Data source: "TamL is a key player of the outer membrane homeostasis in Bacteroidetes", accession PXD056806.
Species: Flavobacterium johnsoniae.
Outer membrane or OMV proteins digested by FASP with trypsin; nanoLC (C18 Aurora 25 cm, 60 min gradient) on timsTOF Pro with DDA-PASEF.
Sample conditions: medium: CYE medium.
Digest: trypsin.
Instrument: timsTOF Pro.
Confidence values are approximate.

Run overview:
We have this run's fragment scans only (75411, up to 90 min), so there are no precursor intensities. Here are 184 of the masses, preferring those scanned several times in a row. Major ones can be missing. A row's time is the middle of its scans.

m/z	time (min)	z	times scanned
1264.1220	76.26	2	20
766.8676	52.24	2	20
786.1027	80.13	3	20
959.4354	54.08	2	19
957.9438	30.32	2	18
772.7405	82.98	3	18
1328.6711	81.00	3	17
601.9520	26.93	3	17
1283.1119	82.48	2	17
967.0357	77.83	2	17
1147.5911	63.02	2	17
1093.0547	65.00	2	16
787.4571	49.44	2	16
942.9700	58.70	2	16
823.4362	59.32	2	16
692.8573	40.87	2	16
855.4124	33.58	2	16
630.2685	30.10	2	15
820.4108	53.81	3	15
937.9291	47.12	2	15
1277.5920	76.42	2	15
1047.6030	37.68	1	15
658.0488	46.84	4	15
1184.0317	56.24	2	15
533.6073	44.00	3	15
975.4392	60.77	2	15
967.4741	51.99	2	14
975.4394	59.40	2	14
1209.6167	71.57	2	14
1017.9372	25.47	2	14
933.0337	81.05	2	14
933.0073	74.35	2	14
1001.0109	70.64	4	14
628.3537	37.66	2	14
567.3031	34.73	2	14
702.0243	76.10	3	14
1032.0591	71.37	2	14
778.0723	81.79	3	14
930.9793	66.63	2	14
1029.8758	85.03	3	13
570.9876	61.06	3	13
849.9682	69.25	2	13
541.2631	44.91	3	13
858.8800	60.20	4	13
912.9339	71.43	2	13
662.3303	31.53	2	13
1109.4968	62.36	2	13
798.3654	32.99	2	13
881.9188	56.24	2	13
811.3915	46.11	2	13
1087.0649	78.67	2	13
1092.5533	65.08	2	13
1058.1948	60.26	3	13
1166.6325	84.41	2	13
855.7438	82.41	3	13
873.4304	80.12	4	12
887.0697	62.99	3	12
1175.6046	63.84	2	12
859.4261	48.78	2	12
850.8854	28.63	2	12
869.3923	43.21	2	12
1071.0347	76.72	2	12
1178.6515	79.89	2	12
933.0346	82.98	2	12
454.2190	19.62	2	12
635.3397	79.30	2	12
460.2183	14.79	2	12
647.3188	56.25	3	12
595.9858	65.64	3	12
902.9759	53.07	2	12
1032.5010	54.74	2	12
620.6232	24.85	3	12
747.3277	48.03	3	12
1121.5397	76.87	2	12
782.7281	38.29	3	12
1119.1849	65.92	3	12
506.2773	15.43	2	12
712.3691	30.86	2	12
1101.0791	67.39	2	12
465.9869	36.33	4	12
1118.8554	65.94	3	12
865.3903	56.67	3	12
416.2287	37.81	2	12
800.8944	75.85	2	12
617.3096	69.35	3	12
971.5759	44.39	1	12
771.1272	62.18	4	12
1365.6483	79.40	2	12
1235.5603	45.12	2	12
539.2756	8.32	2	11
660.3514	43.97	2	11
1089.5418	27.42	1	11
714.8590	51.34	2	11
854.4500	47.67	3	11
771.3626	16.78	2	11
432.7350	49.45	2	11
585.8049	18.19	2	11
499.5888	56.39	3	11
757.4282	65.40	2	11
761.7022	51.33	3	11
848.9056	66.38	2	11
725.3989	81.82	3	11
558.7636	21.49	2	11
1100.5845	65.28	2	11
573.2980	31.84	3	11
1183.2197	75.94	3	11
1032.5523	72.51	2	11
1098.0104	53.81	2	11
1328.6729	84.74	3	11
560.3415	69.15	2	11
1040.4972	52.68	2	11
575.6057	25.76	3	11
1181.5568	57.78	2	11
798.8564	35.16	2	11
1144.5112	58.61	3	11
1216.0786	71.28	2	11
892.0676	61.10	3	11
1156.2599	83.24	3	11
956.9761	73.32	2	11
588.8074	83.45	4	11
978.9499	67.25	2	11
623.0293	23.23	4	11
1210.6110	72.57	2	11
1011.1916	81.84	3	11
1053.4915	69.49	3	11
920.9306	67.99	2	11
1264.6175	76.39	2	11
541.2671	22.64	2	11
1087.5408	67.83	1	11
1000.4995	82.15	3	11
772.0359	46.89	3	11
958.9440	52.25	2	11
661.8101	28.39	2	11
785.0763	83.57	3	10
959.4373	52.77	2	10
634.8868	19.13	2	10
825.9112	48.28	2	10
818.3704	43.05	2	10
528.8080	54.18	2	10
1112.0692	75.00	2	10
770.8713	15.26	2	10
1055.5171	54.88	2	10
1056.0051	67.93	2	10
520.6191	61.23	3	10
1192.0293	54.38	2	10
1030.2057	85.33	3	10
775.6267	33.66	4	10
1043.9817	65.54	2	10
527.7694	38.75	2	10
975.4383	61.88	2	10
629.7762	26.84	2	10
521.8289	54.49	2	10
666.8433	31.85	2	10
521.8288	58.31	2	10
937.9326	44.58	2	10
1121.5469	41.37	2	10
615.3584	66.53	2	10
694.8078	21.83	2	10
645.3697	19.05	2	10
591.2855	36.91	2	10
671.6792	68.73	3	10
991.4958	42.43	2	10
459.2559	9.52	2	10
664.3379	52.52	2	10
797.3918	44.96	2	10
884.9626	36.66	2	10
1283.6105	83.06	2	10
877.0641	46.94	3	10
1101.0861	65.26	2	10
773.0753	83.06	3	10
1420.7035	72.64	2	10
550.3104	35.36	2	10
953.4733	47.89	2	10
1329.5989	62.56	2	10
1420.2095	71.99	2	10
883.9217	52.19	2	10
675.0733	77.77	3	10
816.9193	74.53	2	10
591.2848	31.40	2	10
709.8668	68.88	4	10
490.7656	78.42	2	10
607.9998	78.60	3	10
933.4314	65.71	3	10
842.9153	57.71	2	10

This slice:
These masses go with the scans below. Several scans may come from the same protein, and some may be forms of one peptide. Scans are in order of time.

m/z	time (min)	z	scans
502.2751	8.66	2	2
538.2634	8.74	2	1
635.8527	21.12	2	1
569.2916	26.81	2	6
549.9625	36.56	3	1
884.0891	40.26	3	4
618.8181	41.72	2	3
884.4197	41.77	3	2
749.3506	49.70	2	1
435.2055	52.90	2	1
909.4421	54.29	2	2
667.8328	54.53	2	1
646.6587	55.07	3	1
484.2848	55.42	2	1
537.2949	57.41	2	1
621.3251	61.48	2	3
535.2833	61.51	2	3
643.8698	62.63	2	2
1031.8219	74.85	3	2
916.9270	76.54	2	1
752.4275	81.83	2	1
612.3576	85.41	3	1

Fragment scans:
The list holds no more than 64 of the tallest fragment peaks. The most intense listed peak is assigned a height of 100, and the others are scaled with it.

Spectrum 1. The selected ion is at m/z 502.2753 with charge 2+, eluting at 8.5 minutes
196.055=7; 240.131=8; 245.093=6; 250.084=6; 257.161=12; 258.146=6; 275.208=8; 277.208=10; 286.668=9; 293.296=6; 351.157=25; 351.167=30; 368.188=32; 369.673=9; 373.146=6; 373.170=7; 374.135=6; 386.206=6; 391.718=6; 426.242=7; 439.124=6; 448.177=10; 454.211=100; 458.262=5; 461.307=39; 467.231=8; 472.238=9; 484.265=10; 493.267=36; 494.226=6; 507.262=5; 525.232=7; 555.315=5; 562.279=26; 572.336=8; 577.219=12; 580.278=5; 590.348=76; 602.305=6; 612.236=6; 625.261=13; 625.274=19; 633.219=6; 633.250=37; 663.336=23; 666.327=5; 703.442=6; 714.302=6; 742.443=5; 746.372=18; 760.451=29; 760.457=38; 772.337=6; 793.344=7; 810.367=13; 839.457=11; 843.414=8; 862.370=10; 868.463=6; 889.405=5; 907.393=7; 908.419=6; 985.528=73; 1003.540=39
Likeliest peptide: ENGIESVKK (99%)
Fragment annotation: y2 +KK 275.208, y4 +SV 461.307, y5 +E 590.348, y6 +I 703.442, y7 +G 760.457, y5-18 572.336, y5-18^2+ 286.668, y7-18 742.443, b5-18 525.232, prec-18^2+ 493.267, prec 1003.540

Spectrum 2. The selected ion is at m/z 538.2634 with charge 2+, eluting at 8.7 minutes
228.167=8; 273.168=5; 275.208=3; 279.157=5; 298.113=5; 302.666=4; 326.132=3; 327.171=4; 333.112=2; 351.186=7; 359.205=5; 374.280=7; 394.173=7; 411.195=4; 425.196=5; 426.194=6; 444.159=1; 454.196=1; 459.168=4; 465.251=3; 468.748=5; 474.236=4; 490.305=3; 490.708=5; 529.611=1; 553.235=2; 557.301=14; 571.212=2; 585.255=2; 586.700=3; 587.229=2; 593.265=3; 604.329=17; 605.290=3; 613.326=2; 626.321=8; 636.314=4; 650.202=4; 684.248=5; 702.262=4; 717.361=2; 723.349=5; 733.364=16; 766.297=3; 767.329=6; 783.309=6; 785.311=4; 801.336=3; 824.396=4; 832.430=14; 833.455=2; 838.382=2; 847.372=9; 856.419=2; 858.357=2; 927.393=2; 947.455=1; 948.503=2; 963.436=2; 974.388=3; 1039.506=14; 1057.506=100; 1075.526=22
Likeliest peptide: QDVEDDVKK (99%)
Fragment annotation: y2 +KK 275.208, y3 +V 374.280, y5 +DD 604.329, y5^2+ 302.666, y6 +E 733.364, y7 +V 832.430, y8 +D 947.455, y8^2+ 474.236, b5 587.229, b6 +D 702.262, b7 +V 801.336, b3-17 326.132, b4-18 454.196, b6-18 684.248, b7-18 783.309, prec 1075.526, internal-DVED 459.168

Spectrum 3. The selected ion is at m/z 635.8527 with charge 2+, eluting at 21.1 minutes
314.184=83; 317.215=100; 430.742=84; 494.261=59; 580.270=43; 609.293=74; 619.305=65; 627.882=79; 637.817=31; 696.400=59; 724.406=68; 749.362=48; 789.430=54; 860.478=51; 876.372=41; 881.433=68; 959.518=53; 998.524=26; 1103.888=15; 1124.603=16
Likeliest peptide: KANPALETEGLK (99%)
Fragment annotation: y8 860.478, y8^2+ 430.742, b3 +KAN 314.184, b7 724.406, b11 1124.603

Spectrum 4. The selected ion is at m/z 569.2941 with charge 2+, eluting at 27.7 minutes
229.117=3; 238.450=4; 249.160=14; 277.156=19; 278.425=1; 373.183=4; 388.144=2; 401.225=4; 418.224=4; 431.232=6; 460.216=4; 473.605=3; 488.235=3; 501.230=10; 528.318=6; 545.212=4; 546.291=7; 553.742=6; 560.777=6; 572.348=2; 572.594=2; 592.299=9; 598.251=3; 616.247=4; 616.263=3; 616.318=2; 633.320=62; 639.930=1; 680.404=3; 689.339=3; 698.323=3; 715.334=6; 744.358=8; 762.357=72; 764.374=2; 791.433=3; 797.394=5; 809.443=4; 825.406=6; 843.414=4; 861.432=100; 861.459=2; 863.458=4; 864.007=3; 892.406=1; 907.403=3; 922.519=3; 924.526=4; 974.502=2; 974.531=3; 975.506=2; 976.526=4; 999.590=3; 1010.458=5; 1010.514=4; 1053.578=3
Likeliest peptide: YLVESGADGVK (99%)
Fragment annotation: y4 418.224, y6 +GA 546.291, y7 +S 633.320, y8 +E 762.357, y9 +V 861.432, y10 +L 974.502, b2 +YL 277.156, b5 +VES 592.299, b9 892.406, y8-18 744.358, y9-18 843.414, a2 249.160, prec-17^2+ 560.777, internal-VE 229.117, y10 isotope 975.506

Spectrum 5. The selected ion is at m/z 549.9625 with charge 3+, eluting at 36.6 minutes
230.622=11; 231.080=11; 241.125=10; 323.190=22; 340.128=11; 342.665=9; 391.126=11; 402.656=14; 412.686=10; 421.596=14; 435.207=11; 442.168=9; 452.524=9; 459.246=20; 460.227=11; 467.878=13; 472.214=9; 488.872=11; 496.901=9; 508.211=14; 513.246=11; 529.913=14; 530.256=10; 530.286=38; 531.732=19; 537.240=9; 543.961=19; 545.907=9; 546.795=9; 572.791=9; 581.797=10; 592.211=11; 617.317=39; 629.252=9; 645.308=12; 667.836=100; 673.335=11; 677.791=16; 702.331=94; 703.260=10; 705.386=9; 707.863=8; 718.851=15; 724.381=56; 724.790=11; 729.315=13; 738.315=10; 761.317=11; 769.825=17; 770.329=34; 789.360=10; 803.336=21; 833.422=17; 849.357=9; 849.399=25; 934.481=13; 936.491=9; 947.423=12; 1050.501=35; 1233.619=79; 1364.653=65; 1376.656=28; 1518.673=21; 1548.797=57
Likeliest peptide: VTITALDTEHYTKR (99%)
Fragment annotation: y6 833.422, y7 +T 934.481, y9^2+ +LD 581.797, y10 +A 1233.619, y10^2+ 617.317, y11^2+ +T 667.836, y12^2+ +I 724.381, y13 +T 1548.797, b12^2+ 673.335, y9-18^2+ 572.791, prec-18^3+ 543.961

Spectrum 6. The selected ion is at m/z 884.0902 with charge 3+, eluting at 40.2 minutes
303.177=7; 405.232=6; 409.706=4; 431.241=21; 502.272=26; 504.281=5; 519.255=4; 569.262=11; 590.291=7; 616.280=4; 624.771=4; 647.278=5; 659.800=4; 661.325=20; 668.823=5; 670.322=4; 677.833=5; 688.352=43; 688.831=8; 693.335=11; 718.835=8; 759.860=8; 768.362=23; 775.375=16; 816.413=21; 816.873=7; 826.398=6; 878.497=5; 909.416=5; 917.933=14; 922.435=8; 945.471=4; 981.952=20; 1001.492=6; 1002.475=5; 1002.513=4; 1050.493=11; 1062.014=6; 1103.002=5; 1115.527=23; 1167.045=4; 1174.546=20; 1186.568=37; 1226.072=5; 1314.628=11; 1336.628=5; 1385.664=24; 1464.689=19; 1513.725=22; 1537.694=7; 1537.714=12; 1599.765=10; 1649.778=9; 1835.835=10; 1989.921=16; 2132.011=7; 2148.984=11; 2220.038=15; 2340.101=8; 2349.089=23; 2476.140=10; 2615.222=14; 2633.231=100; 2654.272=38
Likeliest peptide: FKQDAANFQSQAQANGQQWAQQR (99%)
Fragment annotation: y2 +QR 303.177, y3 +Q 431.241, y4 +A 502.272, y5 +W 688.352, y6 +Q 816.413, y8 +GQ 1001.492, y9 +N 1115.527, y10 +A 1186.568, y11 +Q 1314.628, y12 +A 1385.664, y12^2+ 693.335, y13 +Q 1513.725, y17 1989.921, y19 +AA 2132.011, b4 519.255, b5 +A 590.291, b6 +A 661.325, b7 +N 775.375, b8 +F 922.435, b9 +Q 1050.493, b10^2+ +S 569.262, b12 +QA 1336.628, b12^2+ 668.823, b13 +Q 1464.689, b14^2+ +A 768.362, b15 +N 1649.778, b17^2+ +GQ 917.933, b18^2+ +Q 981.952, b19 +W 2148.984, b20 +A 2220.038, b21^2+ +Q 1174.546, b22 +Q 2476.140, b12-18^2+ 659.800, b14-17^2+ 759.860, b15-17^2+ 816.873, b17-17^2+ 909.416

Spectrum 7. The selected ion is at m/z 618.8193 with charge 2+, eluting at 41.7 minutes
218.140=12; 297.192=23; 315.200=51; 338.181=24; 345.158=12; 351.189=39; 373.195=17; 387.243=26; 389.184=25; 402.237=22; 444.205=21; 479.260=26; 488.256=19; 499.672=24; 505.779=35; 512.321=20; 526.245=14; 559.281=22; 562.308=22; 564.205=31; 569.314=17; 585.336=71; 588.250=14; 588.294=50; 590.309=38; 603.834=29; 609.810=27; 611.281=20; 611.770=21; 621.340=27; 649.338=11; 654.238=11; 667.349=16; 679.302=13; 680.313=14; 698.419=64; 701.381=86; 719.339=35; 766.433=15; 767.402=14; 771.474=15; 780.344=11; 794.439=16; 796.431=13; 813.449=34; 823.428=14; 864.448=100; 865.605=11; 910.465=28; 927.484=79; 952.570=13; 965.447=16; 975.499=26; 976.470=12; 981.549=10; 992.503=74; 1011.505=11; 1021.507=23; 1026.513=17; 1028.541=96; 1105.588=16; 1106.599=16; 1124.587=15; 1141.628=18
Likeliest peptide: MLQYIGESPAK (99%)
Fragment annotation: y3 +PAK 315.200, y4 +S 402.237, y6 +GE 588.294, y7 +I 701.381, y7^2+ 351.189, y8 +Y 864.448, y9 +Q 992.503, y10 +L 1105.588, b3 +MLQ 373.195, b5 +YI 649.338, y3-18 297.192, a5 621.340, prec-18^2+ 609.810, y10 isotope 1106.599

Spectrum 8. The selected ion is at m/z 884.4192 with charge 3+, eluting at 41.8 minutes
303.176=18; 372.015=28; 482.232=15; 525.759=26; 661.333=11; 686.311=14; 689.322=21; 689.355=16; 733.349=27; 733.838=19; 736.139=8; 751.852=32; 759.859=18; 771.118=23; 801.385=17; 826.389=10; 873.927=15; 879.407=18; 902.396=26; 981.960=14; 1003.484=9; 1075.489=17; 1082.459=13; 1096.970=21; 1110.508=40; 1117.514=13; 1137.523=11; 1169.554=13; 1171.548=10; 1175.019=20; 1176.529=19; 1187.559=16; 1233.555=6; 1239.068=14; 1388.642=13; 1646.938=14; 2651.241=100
Likeliest peptide: FKQDAANFQSQAQAN(+0.98)GQQWAQQR (40%) or FKQDAANFQSQAQANGQQWAQ(+0.98)QR (15%) or FKQDAANFQSQAQANGQ(+0.98)QWAQQR (5%) or FKQDAANFQSQAQANGQQWAQQ(+0.98)R (5%)
Fragment annotation for the leading candidate: y2 +QR 303.176, y10 1187.559, y14^2+ 801.385, b6 661.333, b9^2+ +NFQ 525.759, b10 +S 1137.523, b19^2+ 1075.489, b21^2+ +AQ 1175.019, b22^2+ +Q 1239.068, b14-17^2+ 759.859, prec 2651.241

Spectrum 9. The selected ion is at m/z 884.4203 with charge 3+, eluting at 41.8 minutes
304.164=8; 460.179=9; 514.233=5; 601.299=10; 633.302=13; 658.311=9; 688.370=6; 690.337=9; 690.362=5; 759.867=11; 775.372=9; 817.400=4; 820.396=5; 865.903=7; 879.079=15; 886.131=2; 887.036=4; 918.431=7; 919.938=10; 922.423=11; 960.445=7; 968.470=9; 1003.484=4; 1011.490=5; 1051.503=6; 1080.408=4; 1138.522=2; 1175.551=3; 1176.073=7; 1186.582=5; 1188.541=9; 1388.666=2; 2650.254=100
Likeliest peptide: FKQDAANFQSQAQANGQQWAQQ(+0.98)R (25%) or FKQDAANFQ(+0.98)SQAQANGQQWAQQR (20%) or FKQDAANFQSQAQANGQQWAQQR at M+1 (10%) or FKQDAANFQSQAQ(+0.98)ANGQQWAQQR (5%)
Fragment annotation for the leading candidate: y2 +Q(+0.98)R 304.164, y6 817.400, y11^2+ 658.311, y21^2+ 1188.541, b7 775.372, b11^2+ 633.302, b14-17^2+ 759.867

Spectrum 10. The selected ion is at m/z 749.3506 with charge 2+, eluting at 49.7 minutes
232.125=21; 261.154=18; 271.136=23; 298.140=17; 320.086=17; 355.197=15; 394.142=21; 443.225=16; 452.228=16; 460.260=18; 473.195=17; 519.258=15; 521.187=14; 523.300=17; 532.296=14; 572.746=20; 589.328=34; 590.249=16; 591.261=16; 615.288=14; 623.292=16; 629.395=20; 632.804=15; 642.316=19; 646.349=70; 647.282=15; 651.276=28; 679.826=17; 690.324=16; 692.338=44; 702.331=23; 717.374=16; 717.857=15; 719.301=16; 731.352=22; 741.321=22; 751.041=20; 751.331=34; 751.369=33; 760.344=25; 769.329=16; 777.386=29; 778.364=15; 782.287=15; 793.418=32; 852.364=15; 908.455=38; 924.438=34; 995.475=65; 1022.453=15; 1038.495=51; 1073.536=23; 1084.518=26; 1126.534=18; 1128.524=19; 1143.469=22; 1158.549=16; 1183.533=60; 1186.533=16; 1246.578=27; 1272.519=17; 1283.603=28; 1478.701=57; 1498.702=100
Likeliest peptide: NTVGSMDFGGSALNK (98%)
Fragment annotation: y2 +NK 261.154, y6 589.328, y7 +G 646.349, y8 +F 793.418, y9 +D 908.455, y11 +SM 1126.534, y12 +G 1183.533, y14^2+ +TV 692.338, b6 590.249, b8 +DF 852.364, y10-17 1022.453, y13-18^2+ 632.804, b3-17 298.140, internal-MDF 394.142

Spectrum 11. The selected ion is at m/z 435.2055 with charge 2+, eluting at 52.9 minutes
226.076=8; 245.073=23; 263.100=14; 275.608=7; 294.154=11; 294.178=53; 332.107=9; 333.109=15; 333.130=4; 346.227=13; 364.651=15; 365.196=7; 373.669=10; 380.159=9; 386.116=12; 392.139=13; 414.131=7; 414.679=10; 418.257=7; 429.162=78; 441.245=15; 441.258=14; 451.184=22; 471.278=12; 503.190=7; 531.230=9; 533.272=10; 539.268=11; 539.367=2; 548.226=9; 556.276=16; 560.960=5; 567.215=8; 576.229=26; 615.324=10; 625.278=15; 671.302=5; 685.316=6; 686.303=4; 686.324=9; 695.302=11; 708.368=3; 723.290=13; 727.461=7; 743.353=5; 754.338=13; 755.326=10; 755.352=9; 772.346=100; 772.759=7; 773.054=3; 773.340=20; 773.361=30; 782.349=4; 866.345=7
Likeliest peptide: PSEDFFK (99%)
Fragment annotation: y2 +FK 294.178, y3 +F 441.245, y4 +D 556.276, y5 +E 685.316, y6 +S 772.346, b4 429.162, b5 +F 576.229, b6 +F 723.290, y6-18 754.338, y6-17 755.326, a6 695.302, internal-ED 245.073, internal-DF 263.100, internal-SED 332.107

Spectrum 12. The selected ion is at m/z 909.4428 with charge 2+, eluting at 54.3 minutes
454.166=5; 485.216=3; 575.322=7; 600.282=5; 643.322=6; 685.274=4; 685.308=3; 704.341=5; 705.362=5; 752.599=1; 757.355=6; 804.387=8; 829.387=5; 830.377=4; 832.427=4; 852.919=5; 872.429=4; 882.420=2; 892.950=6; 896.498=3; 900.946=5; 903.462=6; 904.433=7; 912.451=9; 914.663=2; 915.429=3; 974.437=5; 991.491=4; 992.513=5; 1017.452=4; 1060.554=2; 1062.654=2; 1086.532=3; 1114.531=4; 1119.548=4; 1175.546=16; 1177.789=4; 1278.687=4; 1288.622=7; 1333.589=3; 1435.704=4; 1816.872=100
Likeliest peptide: NPGGGFLGGASAQEESLAR (90%)
Fragment annotation: y5 575.322, y7 +QE 832.427, y8 +A 903.462, y12 1175.546, y14 +FL 1435.704, b7 643.322, b9 +GG 757.355, b11 +AS 915.429, b13 +AQ 1114.531, a13 1086.532, prec-17^2+ 900.946

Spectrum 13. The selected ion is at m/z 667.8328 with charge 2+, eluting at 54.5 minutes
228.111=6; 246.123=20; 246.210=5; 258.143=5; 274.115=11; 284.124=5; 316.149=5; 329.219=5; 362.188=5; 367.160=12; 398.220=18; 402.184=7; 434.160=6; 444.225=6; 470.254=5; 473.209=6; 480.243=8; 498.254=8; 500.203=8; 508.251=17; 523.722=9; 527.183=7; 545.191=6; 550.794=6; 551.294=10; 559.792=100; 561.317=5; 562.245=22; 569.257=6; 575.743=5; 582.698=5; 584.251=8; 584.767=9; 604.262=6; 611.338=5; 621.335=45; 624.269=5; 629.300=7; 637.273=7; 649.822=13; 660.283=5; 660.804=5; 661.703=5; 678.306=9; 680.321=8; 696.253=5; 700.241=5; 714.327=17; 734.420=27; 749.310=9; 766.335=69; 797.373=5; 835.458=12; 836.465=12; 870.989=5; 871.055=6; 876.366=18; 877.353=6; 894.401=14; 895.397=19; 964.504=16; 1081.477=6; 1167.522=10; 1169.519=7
Likeliest peptide: ESPGETIIFEGR (99%)
Fragment annotation: y4 508.251, y5 +I 621.335, y6 +I 734.420, y7 +T 835.458, y8 +E 964.504, y10^2+ +PG 559.792, b5 500.203, b7 +TI 714.327, y10-18^2+ 550.794, internal-PGE 284.124, internal-PGETI 498.254, internal-PGETII 611.338, y7 isotope 836.465

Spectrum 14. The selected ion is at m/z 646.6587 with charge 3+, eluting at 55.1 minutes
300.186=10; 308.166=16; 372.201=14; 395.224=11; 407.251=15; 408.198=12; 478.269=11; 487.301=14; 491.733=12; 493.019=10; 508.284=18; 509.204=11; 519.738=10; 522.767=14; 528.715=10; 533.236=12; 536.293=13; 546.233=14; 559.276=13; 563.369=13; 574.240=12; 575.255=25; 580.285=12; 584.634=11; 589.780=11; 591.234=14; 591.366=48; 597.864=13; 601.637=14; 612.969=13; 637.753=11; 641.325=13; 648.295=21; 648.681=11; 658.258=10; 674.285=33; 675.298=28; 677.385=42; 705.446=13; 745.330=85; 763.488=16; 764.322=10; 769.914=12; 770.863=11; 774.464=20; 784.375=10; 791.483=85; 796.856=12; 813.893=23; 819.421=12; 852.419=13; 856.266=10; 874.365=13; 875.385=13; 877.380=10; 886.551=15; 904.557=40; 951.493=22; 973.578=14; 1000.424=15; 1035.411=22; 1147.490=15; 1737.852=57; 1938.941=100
Likeliest peptide: TVIGHLGIIC(+57.02)EADGMHSK (99%)
Fragment annotation: y5 559.276, y6 +D 674.285, y7 +A 745.330, y8 +E 874.365, y10 +IC(+57.02) 1147.490, y10^2+ 574.240, y16 1737.852, y17^3+ +V 612.969, b5 508.284, b8 +LGI 791.483, b9 +I 904.557, b15^2+ 784.375, b9-18 886.551

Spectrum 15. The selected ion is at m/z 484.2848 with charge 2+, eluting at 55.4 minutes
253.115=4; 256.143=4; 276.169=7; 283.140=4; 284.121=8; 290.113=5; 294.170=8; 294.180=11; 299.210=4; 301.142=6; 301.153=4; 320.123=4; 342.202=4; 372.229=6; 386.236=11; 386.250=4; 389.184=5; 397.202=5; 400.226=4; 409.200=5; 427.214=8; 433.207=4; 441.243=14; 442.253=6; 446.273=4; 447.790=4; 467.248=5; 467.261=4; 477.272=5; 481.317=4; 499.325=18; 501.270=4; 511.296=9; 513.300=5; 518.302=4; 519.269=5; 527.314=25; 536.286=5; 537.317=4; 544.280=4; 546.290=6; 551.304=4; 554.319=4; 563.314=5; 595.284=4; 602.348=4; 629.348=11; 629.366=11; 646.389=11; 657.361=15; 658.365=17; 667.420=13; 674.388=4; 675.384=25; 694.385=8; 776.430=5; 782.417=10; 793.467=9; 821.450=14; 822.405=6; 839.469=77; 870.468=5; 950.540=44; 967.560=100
Likeliest peptide: KGDLIFFK (95%)
Fragment annotation: y2 +FK 294.180, y3 +F 441.243, y5 +LI 667.420, y7 +GD 839.469, b3 +KGD 301.153, b5 +LI 527.314, b6 +F 674.388, b7 +F 821.450, y2-18 276.169, y4-17 537.317, b3-18 283.140, b3-17 284.121, b4-17 397.202, b6-17 657.361, a5 499.325, a6 646.389, prec 967.560, internal-DLI 342.202

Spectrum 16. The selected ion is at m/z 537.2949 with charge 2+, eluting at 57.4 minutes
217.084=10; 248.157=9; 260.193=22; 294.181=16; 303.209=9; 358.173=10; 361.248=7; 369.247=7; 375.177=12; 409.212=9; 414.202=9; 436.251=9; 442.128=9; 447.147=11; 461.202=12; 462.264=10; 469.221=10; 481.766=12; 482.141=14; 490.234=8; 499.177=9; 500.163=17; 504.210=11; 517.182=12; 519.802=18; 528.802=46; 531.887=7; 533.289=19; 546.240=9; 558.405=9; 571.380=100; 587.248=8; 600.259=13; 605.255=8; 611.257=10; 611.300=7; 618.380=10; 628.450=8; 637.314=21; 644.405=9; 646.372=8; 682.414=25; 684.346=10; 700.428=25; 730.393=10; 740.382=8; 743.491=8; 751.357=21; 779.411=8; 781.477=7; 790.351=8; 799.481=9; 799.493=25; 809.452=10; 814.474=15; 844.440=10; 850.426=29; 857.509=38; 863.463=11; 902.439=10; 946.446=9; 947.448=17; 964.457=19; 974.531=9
Likeliest peptide: TDDNALAILK (90%)
Fragment annotation: y2 +LK 260.193, y6 628.450, y8 +DN 857.509, b2 +TD 217.084, b5 +DNA 517.182, b5-18 499.177, b5-17 500.163

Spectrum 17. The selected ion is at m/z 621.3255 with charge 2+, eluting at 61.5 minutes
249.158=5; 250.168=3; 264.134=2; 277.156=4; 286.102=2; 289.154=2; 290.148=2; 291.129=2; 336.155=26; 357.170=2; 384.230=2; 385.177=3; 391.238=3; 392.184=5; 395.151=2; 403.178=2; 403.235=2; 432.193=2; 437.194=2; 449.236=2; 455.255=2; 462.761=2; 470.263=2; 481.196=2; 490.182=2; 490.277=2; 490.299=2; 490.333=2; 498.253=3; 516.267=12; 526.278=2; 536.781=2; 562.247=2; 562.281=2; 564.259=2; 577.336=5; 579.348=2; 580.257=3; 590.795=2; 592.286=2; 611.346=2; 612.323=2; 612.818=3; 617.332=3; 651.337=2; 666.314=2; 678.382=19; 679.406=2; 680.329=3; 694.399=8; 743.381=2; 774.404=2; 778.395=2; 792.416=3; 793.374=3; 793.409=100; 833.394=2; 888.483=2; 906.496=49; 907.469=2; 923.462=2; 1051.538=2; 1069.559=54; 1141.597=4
Likeliest peptide: TAYIDTSVLMK (99%)
Fragment annotation: y3 +LMK 391.238, y4 +V 490.299, y5 +S 577.336, y6 +T 678.382, y7 +D 793.409, y8 +I 906.496, y9 +Y 1069.559, b3 +TAY 336.155, b4 +I 449.236, b5 +D 564.259, y8-18 888.483, y9-18 1051.538, y9-18^2+ 526.278, y10-17^2+ 562.281, b8-18 833.394, prec-18^2+ 612.323, prec-17^2+ 612.818, internal-YI-28 249.158, internal-YI 277.156, internal-DTSV 403.178

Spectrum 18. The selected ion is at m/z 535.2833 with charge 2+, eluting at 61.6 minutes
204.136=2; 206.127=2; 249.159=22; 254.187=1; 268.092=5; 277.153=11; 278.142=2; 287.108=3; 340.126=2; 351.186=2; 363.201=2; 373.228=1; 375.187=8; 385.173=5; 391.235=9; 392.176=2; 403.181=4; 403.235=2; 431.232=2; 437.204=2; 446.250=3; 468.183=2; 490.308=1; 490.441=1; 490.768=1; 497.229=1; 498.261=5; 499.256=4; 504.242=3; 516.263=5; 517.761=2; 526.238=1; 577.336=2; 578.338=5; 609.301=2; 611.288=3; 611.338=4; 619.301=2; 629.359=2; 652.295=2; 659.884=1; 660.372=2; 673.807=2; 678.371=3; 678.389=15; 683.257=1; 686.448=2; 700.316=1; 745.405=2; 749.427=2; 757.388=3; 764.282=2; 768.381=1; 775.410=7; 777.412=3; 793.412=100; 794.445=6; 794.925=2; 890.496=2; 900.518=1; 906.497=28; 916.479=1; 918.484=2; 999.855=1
Against scan 17, this peptide measures about 172.08 Da lighter. Recurring here: that scan's y3, y4, y5, y6, y7 and y8. Moved by the same mass: that scan's b4 to 277.153 (b2 here), b5 to 392.176 (b3 here).
Likeliest peptide: YIDTSVLMK (99%)
Fragment annotation: y3 +LMK 391.235, y4 +V 490.308, y5 +S 577.336, y6 +T 678.389, y7 +D 793.412, y8 +I 906.497, b2 +YI 277.153, b3 +D 392.176, y3-18 373.228, y6-18 660.372, y7-18 775.410, a2 249.159, internal-DTSV 403.181, internal-SVLM 431.232

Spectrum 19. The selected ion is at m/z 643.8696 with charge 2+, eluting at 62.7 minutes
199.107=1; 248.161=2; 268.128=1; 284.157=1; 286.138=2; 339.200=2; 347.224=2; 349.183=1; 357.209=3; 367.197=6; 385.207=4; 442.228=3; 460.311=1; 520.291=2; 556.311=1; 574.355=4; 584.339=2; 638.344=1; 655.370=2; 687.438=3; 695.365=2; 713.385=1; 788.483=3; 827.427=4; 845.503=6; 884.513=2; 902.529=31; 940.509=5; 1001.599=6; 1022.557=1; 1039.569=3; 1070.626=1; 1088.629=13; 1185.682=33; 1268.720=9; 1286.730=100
Likeliest peptide: VGLDNAKESILK (75%)
Fragment annotation: y4 460.311, y7 +AKE 788.483, y8 +N 902.529, b4 385.207, b8 827.427, y8-18 884.513, b4-18 367.197, a4 357.209, prec 1286.730

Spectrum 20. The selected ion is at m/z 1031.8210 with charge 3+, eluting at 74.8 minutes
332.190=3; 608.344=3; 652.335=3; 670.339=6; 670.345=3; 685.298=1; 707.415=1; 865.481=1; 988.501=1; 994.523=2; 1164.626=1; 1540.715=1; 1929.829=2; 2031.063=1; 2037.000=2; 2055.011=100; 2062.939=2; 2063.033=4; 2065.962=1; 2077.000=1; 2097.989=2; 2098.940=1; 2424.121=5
Likeliest peptide: TALDPATPAC(+57.02)DLQQAC(+57.02)DTGIESAVYIANK (90%)
Fragment annotation: y3 +ANK 332.190, y5 +YI 608.344, y6 +V 707.415, y8 +SA 865.481, y9 +E 994.523, y11 +GI 1164.626, y14 +C(+57.02)DT 1540.715, y22 2424.121, b7 670.339, b18 1929.829, b7-18 652.335

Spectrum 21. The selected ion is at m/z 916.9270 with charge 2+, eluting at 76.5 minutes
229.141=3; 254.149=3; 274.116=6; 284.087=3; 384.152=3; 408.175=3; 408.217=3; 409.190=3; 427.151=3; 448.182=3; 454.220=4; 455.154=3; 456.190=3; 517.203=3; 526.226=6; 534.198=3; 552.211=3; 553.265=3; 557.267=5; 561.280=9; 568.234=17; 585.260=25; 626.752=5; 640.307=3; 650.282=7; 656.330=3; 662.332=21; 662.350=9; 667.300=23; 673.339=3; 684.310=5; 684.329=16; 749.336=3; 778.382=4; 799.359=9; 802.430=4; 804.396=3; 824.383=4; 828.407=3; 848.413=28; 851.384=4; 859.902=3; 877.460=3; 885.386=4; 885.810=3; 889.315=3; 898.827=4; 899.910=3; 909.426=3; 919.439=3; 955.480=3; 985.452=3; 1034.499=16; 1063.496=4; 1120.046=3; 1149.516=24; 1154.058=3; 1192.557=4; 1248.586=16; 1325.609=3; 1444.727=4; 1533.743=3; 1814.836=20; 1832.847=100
Likeliest peptide: NADGNLVDWWTADDLK (99%)
Fragment annotation: y5 561.280, y6 +T 662.332, y7 +W 848.413, y8 +W 1034.499, y9 +D 1149.516, y10 +V 1248.586, y14^2+ 824.383, y15^2+ +A 859.902, b6 585.260, b7 +V 684.329, b8 +D 799.359, y15-17^2+ 851.384, b3-17 284.087, b5-17 455.154, b6-17 568.234, b7-17 667.300, a6 557.267, a7 656.330, prec 1832.847

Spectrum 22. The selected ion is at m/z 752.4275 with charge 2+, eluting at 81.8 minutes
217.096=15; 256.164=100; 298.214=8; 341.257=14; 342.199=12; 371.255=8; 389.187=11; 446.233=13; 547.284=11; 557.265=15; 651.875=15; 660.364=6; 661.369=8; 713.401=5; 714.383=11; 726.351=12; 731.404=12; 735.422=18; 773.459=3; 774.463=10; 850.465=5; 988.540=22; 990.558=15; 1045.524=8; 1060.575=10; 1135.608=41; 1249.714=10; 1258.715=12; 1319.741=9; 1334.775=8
Likeliest peptide: AIALFNTILDTVGR (99%)
Fragment annotation: y5 547.284, y6 +L 660.364, y7 +I 773.459, y9 +NT 988.540, y10 +F 1135.608, y12 +AL 1319.741, b3 +AIA 256.164, b7 731.404, b7-18 713.401, b7-17 714.383, internal-IAL 298.214, internal-ILD 342.199

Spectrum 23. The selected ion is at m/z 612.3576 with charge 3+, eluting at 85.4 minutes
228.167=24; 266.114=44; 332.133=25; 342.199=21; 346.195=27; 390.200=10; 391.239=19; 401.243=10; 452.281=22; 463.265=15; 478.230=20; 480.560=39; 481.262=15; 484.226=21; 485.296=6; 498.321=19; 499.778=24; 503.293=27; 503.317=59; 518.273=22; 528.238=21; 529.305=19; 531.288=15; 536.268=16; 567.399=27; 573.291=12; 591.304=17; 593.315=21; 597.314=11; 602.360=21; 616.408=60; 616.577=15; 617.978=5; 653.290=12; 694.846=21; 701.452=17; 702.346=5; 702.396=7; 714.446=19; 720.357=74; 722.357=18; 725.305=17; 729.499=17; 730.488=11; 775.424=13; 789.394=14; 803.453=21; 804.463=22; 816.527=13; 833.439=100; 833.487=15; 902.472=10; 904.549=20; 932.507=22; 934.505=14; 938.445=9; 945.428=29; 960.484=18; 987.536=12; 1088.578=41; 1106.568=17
Likeliest peptide: SDKFIELVSSLILATAK (99%)
Fragment annotation: y5 503.317, y6 +I 616.408, y7 +L 729.499, y8 +S 816.527, y9^2+ +S 452.281, b4 478.230, b5 +I 591.304, b6 +E 720.357, b7 +L 833.439, b8 +V 932.507, b10 +SS 1106.568, b6-18 702.346, b10-18 1088.578, internal-FIE 390.200

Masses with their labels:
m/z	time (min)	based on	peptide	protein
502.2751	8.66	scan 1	ENGIESVKK	DUF1508 domain-containing protein (A5FC54)
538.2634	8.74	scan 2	QDVEDDVKK	guaB
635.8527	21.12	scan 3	KANPALETEGLK	NLP/P60 protein peptidase family C40 (A5FIH4)
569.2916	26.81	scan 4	YLVESGADGVK	guaB
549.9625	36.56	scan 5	VTITALDTEHYTKR	NLP/P60 protein (A5FA04)
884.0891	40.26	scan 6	FKQDAANFQSQAQANGQQWAQQR	Periplasmic chaperone for outer membrane proteins Skp (A0A1M5RKK8)
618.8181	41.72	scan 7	MLQYIGESPAK	PgPepO oligopeptidase peptidase family M13 (A5FLC8)
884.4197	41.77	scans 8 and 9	FKQDAANFQSQAQAN(+0.98)GQQWAQQR (only a guess)	Periplasmic chaperone for outer membrane proteins Skp (A0A1M5RKK8), if the peptide is right
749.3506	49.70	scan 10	NTVGSMDFGGSALNK	Candidate alpha-glycosidase Glycoside hydrolase family 97 (A5FD29)
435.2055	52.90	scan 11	PSEDFFK	PgPepO oligopeptidase peptidase family M13 (A5FLC8)
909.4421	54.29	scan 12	NPGGGFLGGASAQEESLAR	Microbial-type PARG catalytic domain-containing protein (A5FLY2)
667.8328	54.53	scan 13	ESPGETIIFEGR	guaB
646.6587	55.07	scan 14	TVIGHLGIIC(+57.02)EADGMHSK	NLP/P60 protein (A5FA04)
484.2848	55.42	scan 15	KGDLIFFK	NLP/P60 protein peptidase family C40 (A5FIH4)
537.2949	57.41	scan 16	TDDNALAILK	PgPepO oligopeptidase peptidase family M13 (A5FLC8)
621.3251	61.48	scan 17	TAYIDTSVLMK	Periplasmic chaperone for outer membrane proteins Skp (A0A1M5RKK8)
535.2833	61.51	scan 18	YIDTSVLMK	Periplasmic chaperone for outer membrane proteins Skp (A0A1M5RKK8)
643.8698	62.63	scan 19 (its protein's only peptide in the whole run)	VGLDNAKESILK (uncertain)	DNA adenine methylase (A0A1M5IIG1), if the peptide is right (rests on one peptide)
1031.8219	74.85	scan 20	TALDPATPAC(+57.02)DLQQAC(+57.02)DTGIESAVYIANK	3-ketoacyl-CoA thiolase (A5FEN3)
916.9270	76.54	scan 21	NADGNLVDWWTADDLK	PgPepO oligopeptidase peptidase family M13 (A5FLC8)
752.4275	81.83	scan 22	AIALFNTILDTVGR	PgPepO oligopeptidase peptidase family M13 (A5FLC8)
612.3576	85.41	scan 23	SDKFIELVSSLILATAK	HD domain-containing protein (A0A1M5JFB9)

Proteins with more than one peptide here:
- Scans 2, 4 and 13: 3 peptides of Inosine-5'-monophosphate dehydrogenase (guaB, A0A1M7C5P0). These scans cover residues 289-299, 372-383 and 407-415 of its 490 residues.
- Scans 3 and 15: 2 peptides of NLP/P60 protein peptidase family C40 (Fjoh_1954, A5FIH4). These scans cover residues 118-129 and 323-330 of its 384 residues.
- Scans 5 and 14: 2 peptides of NLP/P60 protein (Fjoh_4966, A5FA04). These scans cover residues 117-134 and 146-159 of its 169 residues.
- Scans 6, 17 and 18: 3 peptides of Periplasmic chaperone for outer membrane proteins Skp (SAMN05444388_108179, A0A1M5RKK8). These scans cover residues 28-38 and 68-90 of its 192 residues. Scans 8 and 9 may belong here too.
- Scans 7, 11, 16, 21 and 22: 5 peptides of PgPepO oligopeptidase peptidase family M13 (Fjoh_0959, A5FLC8). These scans cover residues 56-62, 91-100, 117-130, 223-233 and 548-563 of its 698 residues.